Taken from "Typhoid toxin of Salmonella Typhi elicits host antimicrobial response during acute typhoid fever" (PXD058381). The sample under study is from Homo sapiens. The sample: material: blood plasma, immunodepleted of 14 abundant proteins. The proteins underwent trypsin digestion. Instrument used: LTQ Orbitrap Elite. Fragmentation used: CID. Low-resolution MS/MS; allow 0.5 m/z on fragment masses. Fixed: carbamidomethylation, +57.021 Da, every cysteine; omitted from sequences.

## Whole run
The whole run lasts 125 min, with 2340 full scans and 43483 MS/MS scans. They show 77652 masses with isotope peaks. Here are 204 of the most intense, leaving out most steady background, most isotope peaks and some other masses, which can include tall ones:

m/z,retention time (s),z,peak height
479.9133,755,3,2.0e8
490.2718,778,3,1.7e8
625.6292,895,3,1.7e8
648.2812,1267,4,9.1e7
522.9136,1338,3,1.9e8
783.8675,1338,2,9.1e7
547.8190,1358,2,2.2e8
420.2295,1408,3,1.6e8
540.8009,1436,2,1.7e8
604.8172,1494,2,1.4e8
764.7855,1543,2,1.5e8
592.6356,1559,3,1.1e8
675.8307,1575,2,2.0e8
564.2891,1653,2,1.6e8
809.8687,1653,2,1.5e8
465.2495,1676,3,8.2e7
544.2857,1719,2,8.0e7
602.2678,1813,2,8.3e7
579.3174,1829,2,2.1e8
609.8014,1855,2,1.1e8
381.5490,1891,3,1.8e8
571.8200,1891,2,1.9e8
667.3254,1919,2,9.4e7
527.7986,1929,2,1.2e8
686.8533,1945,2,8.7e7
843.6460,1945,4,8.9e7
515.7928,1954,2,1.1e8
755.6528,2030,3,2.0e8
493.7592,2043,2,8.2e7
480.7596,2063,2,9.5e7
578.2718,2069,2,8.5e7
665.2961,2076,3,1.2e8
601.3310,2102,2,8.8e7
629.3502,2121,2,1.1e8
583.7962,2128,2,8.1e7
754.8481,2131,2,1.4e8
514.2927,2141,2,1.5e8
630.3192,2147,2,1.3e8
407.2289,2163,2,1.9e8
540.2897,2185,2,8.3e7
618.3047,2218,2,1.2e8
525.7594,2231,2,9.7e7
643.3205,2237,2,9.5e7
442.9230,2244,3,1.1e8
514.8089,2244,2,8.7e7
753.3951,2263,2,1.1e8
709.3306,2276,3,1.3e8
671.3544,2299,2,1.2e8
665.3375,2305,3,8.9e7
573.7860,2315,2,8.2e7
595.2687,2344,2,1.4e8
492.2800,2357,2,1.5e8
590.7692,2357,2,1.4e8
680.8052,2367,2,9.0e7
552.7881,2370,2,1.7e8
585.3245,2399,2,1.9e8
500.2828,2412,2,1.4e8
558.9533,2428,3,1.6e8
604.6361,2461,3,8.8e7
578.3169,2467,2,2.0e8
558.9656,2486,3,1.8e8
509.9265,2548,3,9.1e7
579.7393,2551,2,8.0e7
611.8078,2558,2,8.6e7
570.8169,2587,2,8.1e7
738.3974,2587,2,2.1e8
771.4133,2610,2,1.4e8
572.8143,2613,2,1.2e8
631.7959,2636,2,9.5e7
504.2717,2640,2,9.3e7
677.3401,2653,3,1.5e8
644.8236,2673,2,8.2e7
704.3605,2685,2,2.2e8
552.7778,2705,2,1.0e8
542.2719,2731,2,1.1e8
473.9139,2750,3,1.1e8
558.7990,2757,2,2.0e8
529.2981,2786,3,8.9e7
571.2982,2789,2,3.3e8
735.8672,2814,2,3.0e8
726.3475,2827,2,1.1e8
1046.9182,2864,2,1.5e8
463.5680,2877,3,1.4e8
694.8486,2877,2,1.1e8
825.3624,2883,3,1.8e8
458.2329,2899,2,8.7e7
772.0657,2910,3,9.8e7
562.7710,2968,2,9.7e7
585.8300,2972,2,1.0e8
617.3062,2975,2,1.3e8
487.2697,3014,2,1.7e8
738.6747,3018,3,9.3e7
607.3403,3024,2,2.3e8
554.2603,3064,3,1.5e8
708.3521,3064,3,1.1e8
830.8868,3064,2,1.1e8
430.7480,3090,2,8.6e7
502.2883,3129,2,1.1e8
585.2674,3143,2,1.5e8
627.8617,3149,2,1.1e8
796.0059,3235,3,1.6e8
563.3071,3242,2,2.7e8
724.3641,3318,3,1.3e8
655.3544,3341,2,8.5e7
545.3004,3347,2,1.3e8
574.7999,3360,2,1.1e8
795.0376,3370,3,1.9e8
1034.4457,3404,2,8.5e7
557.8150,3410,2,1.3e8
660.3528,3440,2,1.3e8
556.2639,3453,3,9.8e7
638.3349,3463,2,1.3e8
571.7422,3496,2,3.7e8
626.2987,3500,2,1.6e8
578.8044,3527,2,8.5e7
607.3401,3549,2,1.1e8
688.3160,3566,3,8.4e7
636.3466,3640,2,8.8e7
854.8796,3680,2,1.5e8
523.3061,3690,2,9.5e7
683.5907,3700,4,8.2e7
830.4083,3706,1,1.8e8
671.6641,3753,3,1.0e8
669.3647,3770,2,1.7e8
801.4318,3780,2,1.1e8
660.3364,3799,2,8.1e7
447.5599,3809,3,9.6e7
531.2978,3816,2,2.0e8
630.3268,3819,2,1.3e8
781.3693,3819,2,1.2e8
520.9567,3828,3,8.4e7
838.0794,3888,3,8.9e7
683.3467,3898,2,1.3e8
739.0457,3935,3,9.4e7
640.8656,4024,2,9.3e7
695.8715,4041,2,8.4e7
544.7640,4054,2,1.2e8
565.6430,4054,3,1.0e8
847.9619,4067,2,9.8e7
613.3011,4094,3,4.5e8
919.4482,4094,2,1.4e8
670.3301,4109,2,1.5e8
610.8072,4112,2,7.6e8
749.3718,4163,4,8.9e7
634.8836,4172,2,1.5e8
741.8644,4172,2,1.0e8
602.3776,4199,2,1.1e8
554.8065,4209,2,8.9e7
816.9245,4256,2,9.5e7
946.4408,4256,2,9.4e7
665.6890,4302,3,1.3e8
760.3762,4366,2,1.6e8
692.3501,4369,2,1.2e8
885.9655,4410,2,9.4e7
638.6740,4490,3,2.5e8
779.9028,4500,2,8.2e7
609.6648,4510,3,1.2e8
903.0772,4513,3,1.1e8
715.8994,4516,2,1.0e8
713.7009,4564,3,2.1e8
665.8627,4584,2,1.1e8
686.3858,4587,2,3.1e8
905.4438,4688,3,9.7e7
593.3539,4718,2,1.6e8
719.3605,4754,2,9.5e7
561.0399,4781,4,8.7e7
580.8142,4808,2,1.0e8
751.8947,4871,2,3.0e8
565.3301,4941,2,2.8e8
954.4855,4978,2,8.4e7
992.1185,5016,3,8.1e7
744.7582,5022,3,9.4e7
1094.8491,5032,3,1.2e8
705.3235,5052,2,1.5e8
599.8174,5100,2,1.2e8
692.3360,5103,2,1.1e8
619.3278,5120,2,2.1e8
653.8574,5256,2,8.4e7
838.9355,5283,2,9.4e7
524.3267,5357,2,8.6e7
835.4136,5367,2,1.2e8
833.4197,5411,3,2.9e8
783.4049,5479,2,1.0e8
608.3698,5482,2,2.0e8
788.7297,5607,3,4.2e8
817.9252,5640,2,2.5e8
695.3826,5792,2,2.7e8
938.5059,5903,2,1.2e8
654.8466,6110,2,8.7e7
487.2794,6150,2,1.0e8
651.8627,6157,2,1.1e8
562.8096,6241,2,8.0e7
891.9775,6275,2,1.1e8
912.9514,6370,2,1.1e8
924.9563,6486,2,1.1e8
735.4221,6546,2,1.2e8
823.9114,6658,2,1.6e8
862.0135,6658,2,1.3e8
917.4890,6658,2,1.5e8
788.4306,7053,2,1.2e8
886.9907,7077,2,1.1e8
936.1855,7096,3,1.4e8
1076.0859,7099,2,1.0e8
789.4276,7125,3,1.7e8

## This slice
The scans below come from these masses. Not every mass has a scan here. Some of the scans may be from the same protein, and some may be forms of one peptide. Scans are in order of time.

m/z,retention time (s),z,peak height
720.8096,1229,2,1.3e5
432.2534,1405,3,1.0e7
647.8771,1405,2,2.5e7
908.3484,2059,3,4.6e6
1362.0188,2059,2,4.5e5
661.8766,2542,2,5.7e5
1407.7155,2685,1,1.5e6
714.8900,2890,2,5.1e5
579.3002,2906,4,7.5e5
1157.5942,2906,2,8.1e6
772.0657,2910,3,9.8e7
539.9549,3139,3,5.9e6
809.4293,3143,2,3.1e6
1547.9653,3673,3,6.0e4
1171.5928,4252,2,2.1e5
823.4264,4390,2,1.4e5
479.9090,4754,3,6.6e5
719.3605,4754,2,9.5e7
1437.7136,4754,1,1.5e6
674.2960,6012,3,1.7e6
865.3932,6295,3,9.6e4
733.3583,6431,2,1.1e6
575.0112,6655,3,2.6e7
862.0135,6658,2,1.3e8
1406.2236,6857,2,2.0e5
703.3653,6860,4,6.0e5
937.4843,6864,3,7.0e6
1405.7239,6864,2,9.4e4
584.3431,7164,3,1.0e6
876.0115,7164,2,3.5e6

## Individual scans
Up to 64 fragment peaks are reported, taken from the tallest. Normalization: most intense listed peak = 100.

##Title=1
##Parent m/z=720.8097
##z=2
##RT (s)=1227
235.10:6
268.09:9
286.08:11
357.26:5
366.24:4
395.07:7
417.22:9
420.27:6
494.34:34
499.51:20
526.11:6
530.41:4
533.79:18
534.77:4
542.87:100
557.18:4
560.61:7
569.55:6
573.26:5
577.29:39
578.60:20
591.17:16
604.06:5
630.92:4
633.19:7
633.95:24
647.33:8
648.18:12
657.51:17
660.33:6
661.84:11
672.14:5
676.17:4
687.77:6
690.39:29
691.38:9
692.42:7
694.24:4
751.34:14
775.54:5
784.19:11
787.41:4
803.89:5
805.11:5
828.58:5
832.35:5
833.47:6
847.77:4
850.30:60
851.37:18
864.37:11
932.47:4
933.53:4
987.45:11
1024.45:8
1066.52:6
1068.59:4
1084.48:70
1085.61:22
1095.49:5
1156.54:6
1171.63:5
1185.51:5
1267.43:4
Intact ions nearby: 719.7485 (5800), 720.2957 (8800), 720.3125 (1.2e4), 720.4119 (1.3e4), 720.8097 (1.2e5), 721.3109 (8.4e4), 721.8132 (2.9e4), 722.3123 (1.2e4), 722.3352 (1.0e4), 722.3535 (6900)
Assigned peaks: 417.22 y4, 577.29 y5 +C, 690.39 y6 +I, 850.30 y7 +C, 987.45 y8 +H, 494.34 y8(2+), 1084.48 y9 +P, 542.87 y9(2+), 578.60 y10(2+) +A, 286.08 b2 +(fo)-EQ, 357.26 b3 +A, 591.17 b5 +PH, 751.34 b6 +C, 864.37 b7 +I, 1024.45 b8 +C, 1095.49 b9 +A, 832.35 y7-H2O, 268.09 b2-H2O, 573.26 b5-H2O, 691.38 y6 iso1, 851.37 y7 iso1, 1085.61 y9 iso1
Sequence: (fo)-EQAPHCICANGR, probable
From: Alpha-2-macroglobulin (A2M, P01023)

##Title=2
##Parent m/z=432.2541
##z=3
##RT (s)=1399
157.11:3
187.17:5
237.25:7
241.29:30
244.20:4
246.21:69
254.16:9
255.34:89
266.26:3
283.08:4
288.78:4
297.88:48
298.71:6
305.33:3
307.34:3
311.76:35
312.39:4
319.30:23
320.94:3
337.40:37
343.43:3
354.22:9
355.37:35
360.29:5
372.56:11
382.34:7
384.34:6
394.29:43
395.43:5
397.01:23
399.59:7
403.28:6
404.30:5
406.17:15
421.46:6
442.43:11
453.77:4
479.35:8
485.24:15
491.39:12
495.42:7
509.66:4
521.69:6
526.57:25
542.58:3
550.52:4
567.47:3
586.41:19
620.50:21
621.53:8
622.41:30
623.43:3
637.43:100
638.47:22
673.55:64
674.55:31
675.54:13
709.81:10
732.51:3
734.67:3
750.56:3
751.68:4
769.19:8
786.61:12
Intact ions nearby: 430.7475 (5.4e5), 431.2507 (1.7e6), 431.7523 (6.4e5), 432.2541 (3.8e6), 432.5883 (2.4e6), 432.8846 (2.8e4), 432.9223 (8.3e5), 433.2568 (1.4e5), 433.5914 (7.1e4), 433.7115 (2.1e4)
Assigned peaks: 244.20 y2 +PK, 485.24 y4 +IQ, 586.41 y5 +T, 673.55 y6 +S, 337.40 y6(2+), 786.61 y7 +I, 442.43 y8(2+) +P, 254.16 b2 +RP, 255.34 b5(2+) +ASP, 622.41 b6 +I, 311.76 b6(2+), 355.37 b7(2+) +S, 406.17 b8(2+) +T, 526.57 b10(2+) +IQ, 354.22 y3-H2O, 237.25 b2-NH3, 307.34 b3-H2O, 491.39 b5-H2O, 397.01 b8-H2O(2+), 623.43 b6 iso1, 674.55 y6 iso1
Sequence: RPASPISTIQPK, secure
From: Complement component C8 gamma chain (C8G, P07360)

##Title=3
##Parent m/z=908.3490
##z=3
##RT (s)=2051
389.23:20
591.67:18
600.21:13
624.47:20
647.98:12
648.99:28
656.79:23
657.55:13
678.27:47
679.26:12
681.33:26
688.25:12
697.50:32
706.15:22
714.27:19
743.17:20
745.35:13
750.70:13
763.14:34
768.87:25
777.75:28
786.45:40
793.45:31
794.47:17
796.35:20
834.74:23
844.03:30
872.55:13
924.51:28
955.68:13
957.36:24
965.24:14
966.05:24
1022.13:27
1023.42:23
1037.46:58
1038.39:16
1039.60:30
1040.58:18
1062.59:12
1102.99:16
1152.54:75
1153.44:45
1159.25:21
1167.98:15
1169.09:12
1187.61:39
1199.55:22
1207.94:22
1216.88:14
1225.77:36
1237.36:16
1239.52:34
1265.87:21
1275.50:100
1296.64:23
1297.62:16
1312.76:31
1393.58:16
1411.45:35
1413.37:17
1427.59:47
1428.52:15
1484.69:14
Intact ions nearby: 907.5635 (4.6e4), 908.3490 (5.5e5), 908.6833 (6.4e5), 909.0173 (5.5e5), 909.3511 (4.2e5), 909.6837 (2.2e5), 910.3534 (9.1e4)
Assigned peaks: 389.23 y3 +DVR, 678.27 y5 +CE, 793.45 y6 +D, 1037.46 y8 +ED, 1152.54 y9 +D, 1239.52 y10 +S, 1296.64 y11 +G, 648.99 y11(2+), 1411.45 y12 +D, 763.14 y13(2+) +L, 1022.13 y17(2+), 1187.61 y20(2+) +CNG, 1237.36 y21(2+) +V, 624.47 b5, 681.33 b6 +G, 796.35 b7 +D, 924.51 b8 +Q, 1039.60 b9 +D, 1199.55 b10 +C, 600.21 b10(2+), 1312.76 b11 +L, 656.79 b11(2+), 1427.59 b12 +D, 714.27 b12(2+), 1484.69 b13 +G, 743.17 b13(2+), 786.45 b14(2+) +S, 844.03 b15(2+) +D, 966.05 b17(2+) +ED, 1023.42 b18(2+) +D, 1167.98 b20(2+) +CE, 1225.77 b21(2+) +D, 647.98 b11-H2O(2+), 679.26 y5 iso1, 794.47 y6 iso1, 1038.39 y8 iso1, 1040.58 b9 iso1, 1153.44 y9 iso1, 1297.62 y11 iso1, 1428.52 b12 iso1
Sequence: HLVCNGDQDCLDGSDEDDCEDVR, secure
From: Complement component C8 alpha chain (C8A, P07357)

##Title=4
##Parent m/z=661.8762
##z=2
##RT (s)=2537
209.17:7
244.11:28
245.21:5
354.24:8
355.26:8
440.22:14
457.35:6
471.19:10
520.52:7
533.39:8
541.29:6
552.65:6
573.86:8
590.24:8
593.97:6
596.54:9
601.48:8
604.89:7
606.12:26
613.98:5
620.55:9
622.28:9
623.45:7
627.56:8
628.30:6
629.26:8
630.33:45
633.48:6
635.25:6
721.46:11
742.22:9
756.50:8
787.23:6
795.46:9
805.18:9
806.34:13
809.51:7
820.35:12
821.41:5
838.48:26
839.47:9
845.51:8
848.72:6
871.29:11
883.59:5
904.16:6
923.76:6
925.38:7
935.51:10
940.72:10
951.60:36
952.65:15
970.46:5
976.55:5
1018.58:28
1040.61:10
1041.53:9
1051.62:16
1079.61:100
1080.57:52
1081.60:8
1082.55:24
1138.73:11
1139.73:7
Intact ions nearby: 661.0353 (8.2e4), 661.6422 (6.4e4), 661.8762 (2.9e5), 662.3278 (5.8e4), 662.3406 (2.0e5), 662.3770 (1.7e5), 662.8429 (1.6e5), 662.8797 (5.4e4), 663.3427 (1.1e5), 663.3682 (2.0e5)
Assigned peaks: 244.11 y2 +PK, 883.59 y8, 970.46 y9 +S, 1138.73 y11 +PA, 440.22 b4, 838.48 b8, 951.60 b9 +I, 1079.61 b10 +Q, 354.24 y3-H2O, 355.26 y3-NH3, 633.48 b6-NH3, 1051.62 a10, 839.47 b8 iso1, 952.65 b9 iso1, 1080.57 b10 iso1, 1139.73 y11 iso1
Sequence: (fo)-RPASPISTIQPK, probable
From: Complement component C8 gamma chain (C8G, P07360)

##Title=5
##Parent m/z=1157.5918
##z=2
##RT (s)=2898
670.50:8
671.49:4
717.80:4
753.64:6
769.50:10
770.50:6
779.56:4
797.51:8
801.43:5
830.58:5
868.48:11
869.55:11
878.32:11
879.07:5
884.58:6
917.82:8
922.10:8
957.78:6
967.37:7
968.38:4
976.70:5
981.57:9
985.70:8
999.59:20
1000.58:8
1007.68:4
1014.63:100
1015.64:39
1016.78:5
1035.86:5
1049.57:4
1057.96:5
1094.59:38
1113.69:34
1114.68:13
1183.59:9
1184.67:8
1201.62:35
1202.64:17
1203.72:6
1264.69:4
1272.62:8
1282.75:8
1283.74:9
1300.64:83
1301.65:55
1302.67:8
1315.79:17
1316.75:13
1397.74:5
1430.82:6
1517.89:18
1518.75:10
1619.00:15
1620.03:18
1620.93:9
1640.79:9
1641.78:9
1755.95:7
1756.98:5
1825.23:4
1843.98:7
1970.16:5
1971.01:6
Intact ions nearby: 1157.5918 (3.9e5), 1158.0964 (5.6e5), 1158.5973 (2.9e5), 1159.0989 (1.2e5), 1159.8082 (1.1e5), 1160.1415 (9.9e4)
Assigned peaks: 830.58 y8, 1014.63 y10 +PS, 1113.69 y11 +V, 1315.79 y13 +SD, 1430.82 y14 +D, 1517.89 y15 +S, 1619.00 y16 +T, 1755.95 y17 +H, 922.10 y18(2+) +S, 957.78 y19(2+) +A, 797.51 b8, 884.58 b9 +S, 999.59 b10 +D, 1201.62 b12 +SD, 1300.64 b13 +V, 1397.74 b14 +P, 1640.79 b17 +SGV, 1970.16 b20 +TEV, 869.55 y17-H2O(2+), 779.56 b8-H2O, 981.57 b10-H2O, 1183.59 b12-H2O, 1282.75 b13-H2O, 769.50 a8, 1000.58 b10 iso1, 1015.64 y10 iso1, 1114.68 y11 iso1, 1202.64 b12 iso1, 1301.65 b13 iso1, 1316.75 y13 iso1, 1518.75 y15 iso1, 1620.03 y16 iso1, 1641.78 b17 iso1, 1756.98 y17 iso1, 1971.01 b20 iso1
Sequence: VTTVASHTSDSDVPSGVTEVVVK, secure
From: Clusterin (CLU, P10909)

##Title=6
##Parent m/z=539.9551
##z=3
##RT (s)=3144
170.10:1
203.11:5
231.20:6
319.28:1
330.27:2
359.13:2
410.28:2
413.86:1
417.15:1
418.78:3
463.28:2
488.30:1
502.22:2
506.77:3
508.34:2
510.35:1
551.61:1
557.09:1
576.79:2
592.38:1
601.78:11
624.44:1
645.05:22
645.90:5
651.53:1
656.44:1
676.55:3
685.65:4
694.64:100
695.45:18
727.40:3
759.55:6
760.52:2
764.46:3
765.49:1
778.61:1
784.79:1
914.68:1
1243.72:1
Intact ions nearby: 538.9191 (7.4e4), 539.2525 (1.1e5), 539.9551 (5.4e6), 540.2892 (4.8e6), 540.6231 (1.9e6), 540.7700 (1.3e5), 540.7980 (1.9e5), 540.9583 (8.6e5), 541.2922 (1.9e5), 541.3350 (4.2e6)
Assigned peaks: 764.46 y6, 601.78 y10(2+), 645.05 y11(2+) +S, 694.64 y12(2+) +V, 231.20 b2 +TE, 330.27 b3 +V, 1243.72 b11, 685.65 y12-H2O(2+), 418.78 b8-H2O(2+), 203.11 a2, 765.49 y6 iso1
Sequence: TEVSSNHVLIYLDK, probable
From: Alpha-2-macroglobulin (A2M, P01023)

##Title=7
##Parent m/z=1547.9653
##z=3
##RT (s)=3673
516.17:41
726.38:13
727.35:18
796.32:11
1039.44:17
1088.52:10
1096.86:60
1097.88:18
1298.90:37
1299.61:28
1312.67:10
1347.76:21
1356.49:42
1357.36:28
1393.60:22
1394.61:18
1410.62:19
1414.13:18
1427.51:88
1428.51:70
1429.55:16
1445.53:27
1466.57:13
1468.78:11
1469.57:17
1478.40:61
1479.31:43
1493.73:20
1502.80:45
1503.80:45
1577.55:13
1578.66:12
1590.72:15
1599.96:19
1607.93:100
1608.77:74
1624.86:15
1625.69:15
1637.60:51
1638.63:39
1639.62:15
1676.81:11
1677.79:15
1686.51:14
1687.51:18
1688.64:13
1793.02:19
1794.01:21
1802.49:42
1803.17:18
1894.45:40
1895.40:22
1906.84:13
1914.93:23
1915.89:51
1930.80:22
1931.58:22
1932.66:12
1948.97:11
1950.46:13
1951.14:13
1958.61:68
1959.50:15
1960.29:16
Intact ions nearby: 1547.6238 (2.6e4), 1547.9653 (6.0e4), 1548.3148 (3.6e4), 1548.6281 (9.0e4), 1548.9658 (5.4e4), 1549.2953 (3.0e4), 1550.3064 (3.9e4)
Compared with scan 3, this peptide measures about 1918.85 Da heavier. Shared peaks include scan 3's b7, b9, b11 and b12. Moved by the same mass, divided by the ion's charge: scan 3's y11(2+) to 1607.93 (y28(2+) here).
Assigned peaks: 516.17 y5, 726.38 y7 +PI, 1096.86 y19(2+), 1298.90 y22(2+) +CED, 1356.49 y23(2+) +D, 1414.13 y24(2+) +D, 1478.40 y25(2+) +E, 1607.93 y28(2+) +GSD, 1802.49 y31(2+) +CLD, 796.32 b7, 1039.44 b9 +QD, 1312.67 b11 +CL, 1427.51 b12 +D, 1686.51 b15 +GSD, 1930.80 b17 +ED, 1445.53 b25(2+), 1502.80 b26(2+) +D, 1624.86 b28(2+) +ED, 1894.45 b32(2+), 1958.61 b33(2+) +E, 1347.76 y23-H2O(2+), 1469.57 y25-H2O(2+), 1914.93 y33-H2O(2+), 1410.62 b12-NH3, 1466.57 b13-H2O, 1428.51 b12 iso1, 1687.51 b15 iso1
Sequence: HLVCNGDQDCLDGSDEDDCEDVRAIDEDCSQ(deam)YEPIPGSQK, uncertain; or HLVCNGDQDCLDGSDEDDCEDVRAIDEDCSQYEPIPGSQK at M+1, outside chance
From: Complement component C8 alpha chain (C8A, P07357), if the peptide is right

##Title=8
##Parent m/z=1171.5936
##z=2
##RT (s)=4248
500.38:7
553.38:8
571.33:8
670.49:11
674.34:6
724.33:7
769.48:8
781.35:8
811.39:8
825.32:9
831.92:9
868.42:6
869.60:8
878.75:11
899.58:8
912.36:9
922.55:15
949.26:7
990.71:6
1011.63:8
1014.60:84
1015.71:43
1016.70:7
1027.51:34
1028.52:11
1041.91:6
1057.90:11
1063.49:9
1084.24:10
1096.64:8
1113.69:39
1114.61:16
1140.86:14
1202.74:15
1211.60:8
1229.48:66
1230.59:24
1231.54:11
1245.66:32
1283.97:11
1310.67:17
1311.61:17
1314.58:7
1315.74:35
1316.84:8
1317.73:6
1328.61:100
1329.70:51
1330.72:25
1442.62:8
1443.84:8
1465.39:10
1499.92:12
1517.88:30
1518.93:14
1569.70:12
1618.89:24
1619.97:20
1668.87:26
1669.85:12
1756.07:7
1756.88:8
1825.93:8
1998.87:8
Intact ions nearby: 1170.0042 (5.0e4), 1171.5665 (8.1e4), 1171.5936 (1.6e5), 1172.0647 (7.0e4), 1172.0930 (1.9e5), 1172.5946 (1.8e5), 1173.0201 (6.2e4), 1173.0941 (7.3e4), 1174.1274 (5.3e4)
Against scan 5, this peptide measures about 28.00 Da heavier. The peaks in common include that scan's y10, y11, y13, y15, y16 and y17. Moved by the same mass: that scan's b8 to 825.32, b9 to 912.36, b10 to 1027.51, b12 to 1229.48, b13 to 1328.61.
Assigned peaks: 674.34 y6, 1014.60 y10, 1113.69 y11 +V, 1315.74 y13 +SD, 1517.88 y15 +SD, 1618.89 y16 +T, 1756.07 y17 +H, 878.75 y17(2+), 1057.90 y21(2+), 500.38 b5, 724.33 b7 +SH, 825.32 b8 +T, 912.36 b9 +S, 1027.51 b10 +D, 1229.48 b12 +SD, 1328.61 b13 +V, 1569.70 b16 +PSG, 1668.87 b17 +V, 899.58 y9-H2O, 869.60 y17-H2O(2+), 1825.93 y18-NH3, 1211.60 b12-H2O, 1310.67 b13-H2O, 1015.71 y10 iso1, 1028.52 b10 iso1, 1230.59 b12 iso1, 1311.61 b13-H2O iso1, 1316.84 y13 iso1, 1329.70 b13 iso1, 1518.93 y15 iso1, 1619.97 y16 iso1, 1669.85 b17 iso1, 1756.88 y17 iso1
Sequence: (fo)-VTTVASHTSDSDVPSGVTEVVVK, favoured; or VT(fo)TVASHTSDSDVPSGVTEVVVK, outside chance
From: Clusterin (CLU, P10909), if the peptide is right

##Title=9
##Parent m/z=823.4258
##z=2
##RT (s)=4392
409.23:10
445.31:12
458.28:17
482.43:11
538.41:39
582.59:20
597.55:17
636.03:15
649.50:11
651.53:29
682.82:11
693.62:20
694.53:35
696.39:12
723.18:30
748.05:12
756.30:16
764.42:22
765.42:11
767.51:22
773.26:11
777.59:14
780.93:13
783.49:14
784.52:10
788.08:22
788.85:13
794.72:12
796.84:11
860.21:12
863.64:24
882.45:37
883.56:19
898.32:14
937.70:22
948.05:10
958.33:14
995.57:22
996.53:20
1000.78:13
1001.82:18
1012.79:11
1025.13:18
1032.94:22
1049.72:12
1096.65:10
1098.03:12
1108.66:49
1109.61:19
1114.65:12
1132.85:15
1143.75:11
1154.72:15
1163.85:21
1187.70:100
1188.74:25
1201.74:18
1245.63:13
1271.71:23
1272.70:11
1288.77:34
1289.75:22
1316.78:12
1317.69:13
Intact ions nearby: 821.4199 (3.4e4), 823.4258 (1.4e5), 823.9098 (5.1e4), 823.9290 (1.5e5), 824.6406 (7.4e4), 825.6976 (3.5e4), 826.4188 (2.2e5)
Against scan 6, this peptide measures about 27.99 Da heavier. Recurring here: scan 6's y6 and y12(2+). Shifted by that mass: that scan's b11 to 1271.71.
Assigned peaks: 538.41 y4, 651.53 y5 +I, 764.42 y6 +L, 863.64 y7 +V, 1000.78 y8 +H, 1114.65 y9 +N, 1201.74 y10 +S, 1288.77 y11 +S, 694.53 y12(2+) +V, 445.31 b4, 783.49 b7 +SNH, 882.45 b8 +V, 995.57 b9 +L, 1108.66 b10 +I, 1271.71 b11 +Y, 1096.65 y9-H2O, 883.56 b8 iso1, 1109.61 b10 iso1, 1272.70 b11 iso1, 1289.75 y11 iso1
Sequence: (fo)-TEVSSNHVLIYLDK, probable
From: Alpha-2-macroglobulin (A2M, P01023)

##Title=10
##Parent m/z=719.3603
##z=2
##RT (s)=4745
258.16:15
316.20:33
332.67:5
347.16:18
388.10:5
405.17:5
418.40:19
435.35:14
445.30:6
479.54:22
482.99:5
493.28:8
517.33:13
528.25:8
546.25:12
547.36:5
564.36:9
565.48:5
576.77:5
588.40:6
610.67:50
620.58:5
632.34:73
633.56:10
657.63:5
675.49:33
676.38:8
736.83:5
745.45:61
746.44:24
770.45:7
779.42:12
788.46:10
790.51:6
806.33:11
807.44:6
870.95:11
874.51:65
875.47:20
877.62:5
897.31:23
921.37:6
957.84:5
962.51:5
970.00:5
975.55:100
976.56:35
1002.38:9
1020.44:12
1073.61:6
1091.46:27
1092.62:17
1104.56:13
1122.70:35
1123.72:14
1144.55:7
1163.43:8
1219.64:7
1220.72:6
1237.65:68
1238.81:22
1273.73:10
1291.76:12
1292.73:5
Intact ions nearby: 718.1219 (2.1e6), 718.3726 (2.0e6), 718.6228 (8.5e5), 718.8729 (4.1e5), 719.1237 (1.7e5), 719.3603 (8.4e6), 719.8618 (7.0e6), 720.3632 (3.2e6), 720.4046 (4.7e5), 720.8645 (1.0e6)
Assigned peaks: 347.16 y3 +AEK, 418.40 y4 +A, 517.33 y5 +V, 632.34 y6 +D, 745.45 y7 +L, 874.51 y8 +E, 975.55 y9 +T, 1122.70 y10 +F, 1237.65 y11 +D, 316.20 b3 +SLD, 564.36 b5 +FT, 806.33 b7 +EL, 921.37 b8 +D, 1020.44 b9 +V, 1091.46 b10 +A, 1291.76 b12 +AE, 258.16 y2-H2O, 479.54 y9-H2O(2+), 1104.56 y10-H2O, 1219.64 y11-H2O, 445.30 b4-H2O, 546.25 b5-H2O, 788.46 b7-H2O, 1073.61 b10-H2O, 1144.55 b11-H2O, 1273.73 b12-H2O, 435.35 a4, 547.36 b5-H2O iso1, 746.44 y7 iso1, 807.44 b7 iso1, 875.47 y8 iso1, 976.56 y9 iso1, 1092.62 b10 iso1, 1123.72 y10 iso1, 1220.72 y11-H2O iso1, 1238.81 y11 iso1, 1292.73 b12 iso1
Sequence: SLDFTELDVAAEK, secure
From: Angiotensinogen (AGT, P01019)

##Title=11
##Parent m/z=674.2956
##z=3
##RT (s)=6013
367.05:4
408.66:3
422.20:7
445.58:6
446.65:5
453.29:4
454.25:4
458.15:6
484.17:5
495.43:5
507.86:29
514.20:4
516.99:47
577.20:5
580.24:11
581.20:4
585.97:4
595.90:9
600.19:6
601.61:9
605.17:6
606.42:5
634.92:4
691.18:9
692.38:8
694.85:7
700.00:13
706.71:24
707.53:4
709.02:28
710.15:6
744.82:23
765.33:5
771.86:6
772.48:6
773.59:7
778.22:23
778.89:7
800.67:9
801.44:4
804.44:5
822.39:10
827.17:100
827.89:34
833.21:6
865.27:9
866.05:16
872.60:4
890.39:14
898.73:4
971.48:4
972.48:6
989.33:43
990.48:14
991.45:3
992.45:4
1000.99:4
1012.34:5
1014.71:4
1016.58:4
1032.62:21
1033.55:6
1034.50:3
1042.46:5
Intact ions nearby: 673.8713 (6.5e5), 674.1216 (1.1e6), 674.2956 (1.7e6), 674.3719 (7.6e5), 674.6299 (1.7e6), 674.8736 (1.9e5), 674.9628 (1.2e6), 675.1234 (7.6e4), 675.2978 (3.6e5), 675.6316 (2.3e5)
Assigned peaks: none
Sequence: no confident match

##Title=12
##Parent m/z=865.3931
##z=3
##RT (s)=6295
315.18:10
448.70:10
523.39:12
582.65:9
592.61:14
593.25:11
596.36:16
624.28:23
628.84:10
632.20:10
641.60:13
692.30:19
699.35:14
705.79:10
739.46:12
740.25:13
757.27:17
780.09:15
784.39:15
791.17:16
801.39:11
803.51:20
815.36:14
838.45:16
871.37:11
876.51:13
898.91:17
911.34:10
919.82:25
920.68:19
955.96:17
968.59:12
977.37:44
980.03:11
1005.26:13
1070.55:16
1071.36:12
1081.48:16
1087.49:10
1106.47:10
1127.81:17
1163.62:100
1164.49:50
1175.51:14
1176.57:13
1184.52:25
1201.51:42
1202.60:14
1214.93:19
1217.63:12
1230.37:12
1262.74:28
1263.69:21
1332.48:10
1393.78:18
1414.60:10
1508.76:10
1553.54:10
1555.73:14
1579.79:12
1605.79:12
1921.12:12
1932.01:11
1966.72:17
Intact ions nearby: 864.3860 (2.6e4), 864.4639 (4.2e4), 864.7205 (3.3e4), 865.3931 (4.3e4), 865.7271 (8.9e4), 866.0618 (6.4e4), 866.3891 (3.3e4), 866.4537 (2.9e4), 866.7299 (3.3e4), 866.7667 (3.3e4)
Assigned peaks: 315.18 y3 +PAK, 757.27 y7, 1106.47 y10 +TFT, 1163.62 y11 +G, 582.65 y11(2+), 1262.74 y12 +V, 632.20 y12(2+), 1393.78 y13 +M, 1508.76 y14 +D, 1579.79 y15 +A, 1070.55 y19(2+), 1127.81 y20(2+) +N, 641.60 b5, 1201.51 b10, 1332.48 b11 +M, 523.39 y5-H2O, 838.45 b7-NH3, 624.28 y6-H2O or b5-NH3, 739.46 b6-NH3 or y7-H2O, 919.82 b16(2+) or y17(2+), 977.37 y18(2+) or b17(2+), 1184.52 y21(2+) or b10-NH3, 1164.49 y11 iso1, 1202.60 b10 iso1, 1263.69 y12 iso1
Sequence: LLNNWDVCADMVGTFTDTED(-h2o)PAK, outside chance; or LLNNWDVCADMVGTFTD(-h2o)TEDPAK, outside chance; or LLNNWDVCADMVGTFTDT(-h2o)EDPAK, outside chance; or LLNNWDVCADMVGT(-h2o)FTDTEDPAK, outside chance
From: Retinol-binding protein 4 (RBP4, P02753), if the peptide is right

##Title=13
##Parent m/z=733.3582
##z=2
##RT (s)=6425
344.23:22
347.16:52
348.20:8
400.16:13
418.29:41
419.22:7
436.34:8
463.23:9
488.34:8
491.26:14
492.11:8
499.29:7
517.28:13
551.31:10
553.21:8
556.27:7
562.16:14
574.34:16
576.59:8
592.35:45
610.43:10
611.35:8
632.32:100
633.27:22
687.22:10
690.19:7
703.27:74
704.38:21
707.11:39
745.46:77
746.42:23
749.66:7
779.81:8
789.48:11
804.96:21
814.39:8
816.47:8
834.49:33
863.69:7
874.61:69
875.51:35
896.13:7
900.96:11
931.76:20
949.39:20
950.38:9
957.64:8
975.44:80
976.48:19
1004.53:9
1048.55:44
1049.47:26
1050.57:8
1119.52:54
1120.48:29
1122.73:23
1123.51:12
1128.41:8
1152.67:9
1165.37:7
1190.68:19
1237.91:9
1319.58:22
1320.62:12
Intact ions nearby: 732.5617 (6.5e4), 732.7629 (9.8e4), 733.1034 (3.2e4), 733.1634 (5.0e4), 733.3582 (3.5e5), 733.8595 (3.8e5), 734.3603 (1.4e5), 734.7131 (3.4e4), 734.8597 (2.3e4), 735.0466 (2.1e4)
Against scan 10, this peptide measures about 28.00 Da heavier. Shared peaks include scan 10's y3, y4, y5, y6, y7, y8, y9 and y10. Moved by the same mass: scan 10's b3 to 344.23, b5 to 592.35, b7 to 834.49, b8 to 949.39, b9 to 1048.55.
Assigned peaks: 347.16 y3 +AEK, 418.29 y4 +A, 517.28 y5 +V, 632.32 y6 +D, 745.46 y7 +L, 874.61 y8 +E, 975.44 y9 +T, 488.34 y9(2+), 1122.73 y10 +F, 562.16 y10(2+), 344.23 b3 +(fo)-SLD, 491.26 b4 +F, 592.35 b5 +T, 834.49 b7 +EL, 949.39 b8 +D, 1048.55 b9 +V, 1119.52 b10 +A, 1190.68 b11 +A, 1319.58 b12 +E, 499.29 y5-H2O, 574.34 b5-H2O, 703.27 b6-H2O, 816.47 b7-H2O, 463.23 a4, 419.22 y4 iso1, 633.27 y6 iso1, 704.38 b6-H2O iso1, 746.42 y7 iso1, 875.51 y8 iso1, 950.38 b8 iso1, 976.48 y9 iso1, 1049.47 b9 iso1, 1120.48 b10 iso1, 1320.62 b12 iso1
Sequence: (fo)-SLDFTELDVAAEK, probable
From: Angiotensinogen (AGT, P01019)

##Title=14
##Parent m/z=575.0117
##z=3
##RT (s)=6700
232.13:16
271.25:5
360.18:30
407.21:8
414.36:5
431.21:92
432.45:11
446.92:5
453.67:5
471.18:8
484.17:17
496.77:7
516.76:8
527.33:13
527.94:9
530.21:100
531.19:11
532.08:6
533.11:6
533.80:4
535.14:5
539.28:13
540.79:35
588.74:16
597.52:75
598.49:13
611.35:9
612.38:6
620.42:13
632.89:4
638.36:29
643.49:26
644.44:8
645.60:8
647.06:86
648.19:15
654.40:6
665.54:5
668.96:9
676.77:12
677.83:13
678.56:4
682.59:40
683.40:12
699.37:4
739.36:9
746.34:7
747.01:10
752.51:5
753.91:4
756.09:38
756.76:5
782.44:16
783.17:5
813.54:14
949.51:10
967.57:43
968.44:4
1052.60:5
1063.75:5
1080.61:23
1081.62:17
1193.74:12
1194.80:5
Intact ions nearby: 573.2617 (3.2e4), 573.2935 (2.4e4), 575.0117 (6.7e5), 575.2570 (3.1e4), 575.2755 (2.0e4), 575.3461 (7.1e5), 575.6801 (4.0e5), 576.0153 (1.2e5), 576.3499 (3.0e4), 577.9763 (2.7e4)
Assigned peaks: 232.13 y2 +GR, 360.18 y3 +Q, 431.21 y4 +A, 530.21 y5 +V, 643.49 y6 +L, 813.54 y8 +GL, 407.21 y8(2+), 471.18 y9(2+) +Q, 620.42 y12(2+) +QAV, 676.77 y13(2+) +L, 756.09 y15(2+) +SA, 782.44 b8, 967.57 b10 +QG, 1080.61 b11 +L, 540.79 b11(2+), 1193.74 b12 +L, 597.52 b12(2+), 647.06 b13(2+) +V, 682.59 b14(2+) +A, 746.34 b15(2+) +Q, 739.36 y7-NH3, 446.92 b9-H2O(2+), 949.51 b10-H2O, 484.17 b10(2+) or b5, 531.19 y5 iso1, 644.44 y6 iso1, 968.44 b10 iso1, 1081.62 b11 iso1, 1194.80 b12 iso1
Sequence: VLSALQAVQGLLVAQGR, secure
From: Angiotensinogen (AGT, P01019)

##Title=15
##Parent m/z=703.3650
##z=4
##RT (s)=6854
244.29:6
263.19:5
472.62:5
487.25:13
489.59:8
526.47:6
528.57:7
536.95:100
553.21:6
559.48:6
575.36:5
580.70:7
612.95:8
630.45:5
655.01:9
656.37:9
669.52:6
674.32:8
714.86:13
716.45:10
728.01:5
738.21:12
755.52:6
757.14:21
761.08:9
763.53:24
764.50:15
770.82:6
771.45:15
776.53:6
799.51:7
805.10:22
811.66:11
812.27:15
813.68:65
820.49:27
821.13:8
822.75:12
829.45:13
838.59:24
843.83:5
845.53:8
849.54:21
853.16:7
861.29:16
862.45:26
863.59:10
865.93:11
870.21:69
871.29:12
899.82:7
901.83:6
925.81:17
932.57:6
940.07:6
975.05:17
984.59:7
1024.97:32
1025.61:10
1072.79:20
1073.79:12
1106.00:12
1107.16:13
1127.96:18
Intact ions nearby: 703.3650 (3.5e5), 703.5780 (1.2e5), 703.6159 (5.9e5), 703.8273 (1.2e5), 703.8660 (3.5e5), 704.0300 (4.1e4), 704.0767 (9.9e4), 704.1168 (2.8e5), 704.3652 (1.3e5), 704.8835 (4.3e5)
Assigned peaks: 487.25 y4, 763.53 y6 +YI, 862.45 y7 +V, 1072.79 y9 +PL, 536.95 y9(2+), 714.86 y12(2+) +ELI, 771.45 y13(2+) +N, 757.14 b13(2+), 813.68 b14(2+) +L, 870.21 b15(2+) +I, 975.05 b17(2+) +PL, 1024.97 b18(2+) +V, 1106.00 b19(2+) +Y, 845.53 y7-NH3, 764.50 y6 iso1, 863.59 y7 iso1, 1073.79 y9 iso1
Sequence: VVSMDENFHPLNELIPLVYIQDPK, secure
From: Alpha-2-macroglobulin (A2M, P01023)

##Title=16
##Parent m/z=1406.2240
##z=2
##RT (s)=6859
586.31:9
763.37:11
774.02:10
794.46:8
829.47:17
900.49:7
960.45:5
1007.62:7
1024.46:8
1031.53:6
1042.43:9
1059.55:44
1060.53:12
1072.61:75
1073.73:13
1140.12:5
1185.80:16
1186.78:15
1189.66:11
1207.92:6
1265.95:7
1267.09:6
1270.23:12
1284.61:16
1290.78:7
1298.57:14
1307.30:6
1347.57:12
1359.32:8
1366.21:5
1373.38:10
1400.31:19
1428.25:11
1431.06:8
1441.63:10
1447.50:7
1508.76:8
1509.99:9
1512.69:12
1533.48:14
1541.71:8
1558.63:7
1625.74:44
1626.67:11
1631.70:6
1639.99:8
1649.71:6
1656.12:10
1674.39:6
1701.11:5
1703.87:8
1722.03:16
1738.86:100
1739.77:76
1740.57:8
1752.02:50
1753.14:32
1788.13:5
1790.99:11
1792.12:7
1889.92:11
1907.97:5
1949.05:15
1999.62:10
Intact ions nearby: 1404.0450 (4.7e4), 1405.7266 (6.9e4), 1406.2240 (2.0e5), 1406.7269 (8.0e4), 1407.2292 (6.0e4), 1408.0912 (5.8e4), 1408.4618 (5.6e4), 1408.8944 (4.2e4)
Assigned peaks: 763.37 y6, 1072.61 y9 +PLV, 1185.80 y10 +I, 1752.02 y15, 1140.12 y19(2+), 1059.55 b9, 1512.69 b13, 1625.74 b14 +L, 1738.86 b15 +I, 1949.05 b17 +PL, 1024.46 b18(2+) +V, 1042.43 b9-NH3, 1031.53 a9, 1060.53 b9 iso1, 1073.73 y9 iso1, 1186.78 y10 iso1, 1626.67 b14 iso1, 1739.77 b15 iso1, 1753.14 y15 iso1
Sequence: VVSMDENFHPLNELIPLVYIQDPK at M+1, probable
From: Alpha-2-macroglobulin (A2M, P01023)

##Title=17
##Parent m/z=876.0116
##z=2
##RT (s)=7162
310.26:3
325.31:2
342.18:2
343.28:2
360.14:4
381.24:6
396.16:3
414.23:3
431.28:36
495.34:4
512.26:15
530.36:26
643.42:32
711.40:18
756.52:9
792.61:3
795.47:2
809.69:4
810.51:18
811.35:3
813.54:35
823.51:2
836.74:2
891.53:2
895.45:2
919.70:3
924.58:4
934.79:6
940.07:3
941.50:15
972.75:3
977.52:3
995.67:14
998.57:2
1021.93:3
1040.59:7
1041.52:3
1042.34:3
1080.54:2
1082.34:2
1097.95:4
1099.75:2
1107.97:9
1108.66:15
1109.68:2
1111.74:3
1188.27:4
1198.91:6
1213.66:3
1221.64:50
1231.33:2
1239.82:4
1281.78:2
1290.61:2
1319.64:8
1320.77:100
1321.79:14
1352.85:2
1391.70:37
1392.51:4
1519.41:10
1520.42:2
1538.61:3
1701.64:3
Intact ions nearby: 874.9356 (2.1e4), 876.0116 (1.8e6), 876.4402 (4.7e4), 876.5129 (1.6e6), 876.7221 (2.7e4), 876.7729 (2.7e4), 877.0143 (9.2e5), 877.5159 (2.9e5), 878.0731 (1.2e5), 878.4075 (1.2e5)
Relative to scan 14, this peptide measures about 28.00 Da heavier. Shared peaks include that scan's y3, y4, y5, y6 and y8. Moved by the same mass: scan 14's b8 to 810.51, b10 to 995.67, b11 to 1108.66, b12 to 1221.64.
Assigned peaks: 360.14 y3 +QGR, 431.28 y4 +A, 530.36 y5 +V, 643.42 y6 +L, 756.52 y7 +L, 813.54 y8 +G, 941.50 y9 +Q, 1040.59 y10 +V, 1111.74 y11 +A, 1239.82 y12 +Q, 1352.85 y13 +L, 512.26 b5, 711.40 b7 +QA, 810.51 b8 +V, 995.67 b10 +QG, 1108.66 b11 +L, 1221.64 b12 +L, 1320.77 b13 +V, 1391.70 b14 +A, 342.18 y3-H2O, 414.23 y4-NH3, 795.47 y8-H2O, 924.58 y9-NH3, 310.26 b3-H2O, 381.24 b4-H2O, 495.34 b5-NH3, 792.61 b8-H2O, 977.52 b10-H2O, 811.35 b8 iso1, 1041.52 y10 iso1, 1109.68 b11 iso1, 1321.79 b13 iso1, 1392.51 b14 iso1
Sequence: (fo)-VLSALQAVQGLLVAQGR, probable
From: Angiotensinogen (AGT, P01019)

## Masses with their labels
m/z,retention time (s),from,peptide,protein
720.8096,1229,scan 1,(fo)-EQAPHCICANGR,A2M
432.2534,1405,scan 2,RPASPISTIQPK,C8G
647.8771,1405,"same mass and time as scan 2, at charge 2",RPASPISTIQPK,C8G
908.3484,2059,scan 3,HLVCNGDQDCLDGSDEDDCEDVR,C8A
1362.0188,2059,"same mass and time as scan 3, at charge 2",HLVCNGDQDCLDGSDEDDCEDVR,C8A
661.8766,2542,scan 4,(fo)-RPASPISTIQPK,C8G
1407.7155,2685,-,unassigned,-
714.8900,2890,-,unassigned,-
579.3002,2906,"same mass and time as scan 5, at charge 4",VTTVASHTSDSDVPSGVTEVVVK,CLU
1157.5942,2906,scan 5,VTTVASHTSDSDVPSGVTEVVVK,CLU
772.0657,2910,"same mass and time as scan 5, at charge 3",VTTVASHTSDSDVPSGVTEVVVK,CLU
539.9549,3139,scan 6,TEVSSNHVLIYLDK,A2M
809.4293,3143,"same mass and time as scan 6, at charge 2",TEVSSNHVLIYLDK,A2M
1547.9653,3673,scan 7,HLVCNGDQDCLDGSDEDDCEDVRAIDEDCSQ(deam)YEPIPGSQK (uncertain),"C8A, if the peptide is right"
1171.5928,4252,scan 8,(fo)-VTTVASHTSDSDVPSGVTEVVVK (uncertain),"CLU, if the peptide is right"
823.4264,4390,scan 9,(fo)-TEVSSNHVLIYLDK,A2M
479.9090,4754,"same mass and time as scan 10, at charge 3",SLDFTELDVAAEK,AGT
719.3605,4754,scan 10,SLDFTELDVAAEK,AGT
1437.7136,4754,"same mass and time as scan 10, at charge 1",SLDFTELDVAAEK,AGT
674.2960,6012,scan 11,unassigned,-
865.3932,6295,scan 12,LLNNWDVCADMVGTFTDTED(-h2o)PAK (only a guess),"RBP4, if the peptide is right"
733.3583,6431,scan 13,(fo)-SLDFTELDVAAEK,AGT
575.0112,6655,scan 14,VLSALQAVQGLLVAQGR,AGT
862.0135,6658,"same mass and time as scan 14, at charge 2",VLSALQAVQGLLVAQGR,AGT
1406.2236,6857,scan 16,VVSMDENFHPLNELIPLVYIQDPK at M+1,A2M
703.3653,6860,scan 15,VVSMDENFHPLNELIPLVYIQDPK,A2M
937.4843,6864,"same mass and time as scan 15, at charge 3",VVSMDENFHPLNELIPLVYIQDPK,A2M
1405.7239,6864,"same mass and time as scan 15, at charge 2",VVSMDENFHPLNELIPLVYIQDPK,A2M
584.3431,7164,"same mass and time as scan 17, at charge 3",(fo)-VLSALQAVQGLLVAQGR,AGT
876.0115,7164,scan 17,(fo)-VLSALQAVQGLLVAQGR,AGT

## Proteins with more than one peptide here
- Scans 1, 6, 9, 15 and 16: 3 peptides of Alpha-2-macroglobulin (A2M, P01023). These scans cover residues 148-171, 842-853 and 1408-1421 of its 1474 residues.
- Scans 10, 13, 14 and 17: 2 peptides of Angiotensinogen (AGT, P01019). These scans cover residues 171-187 and 229-241 of its 476 residues.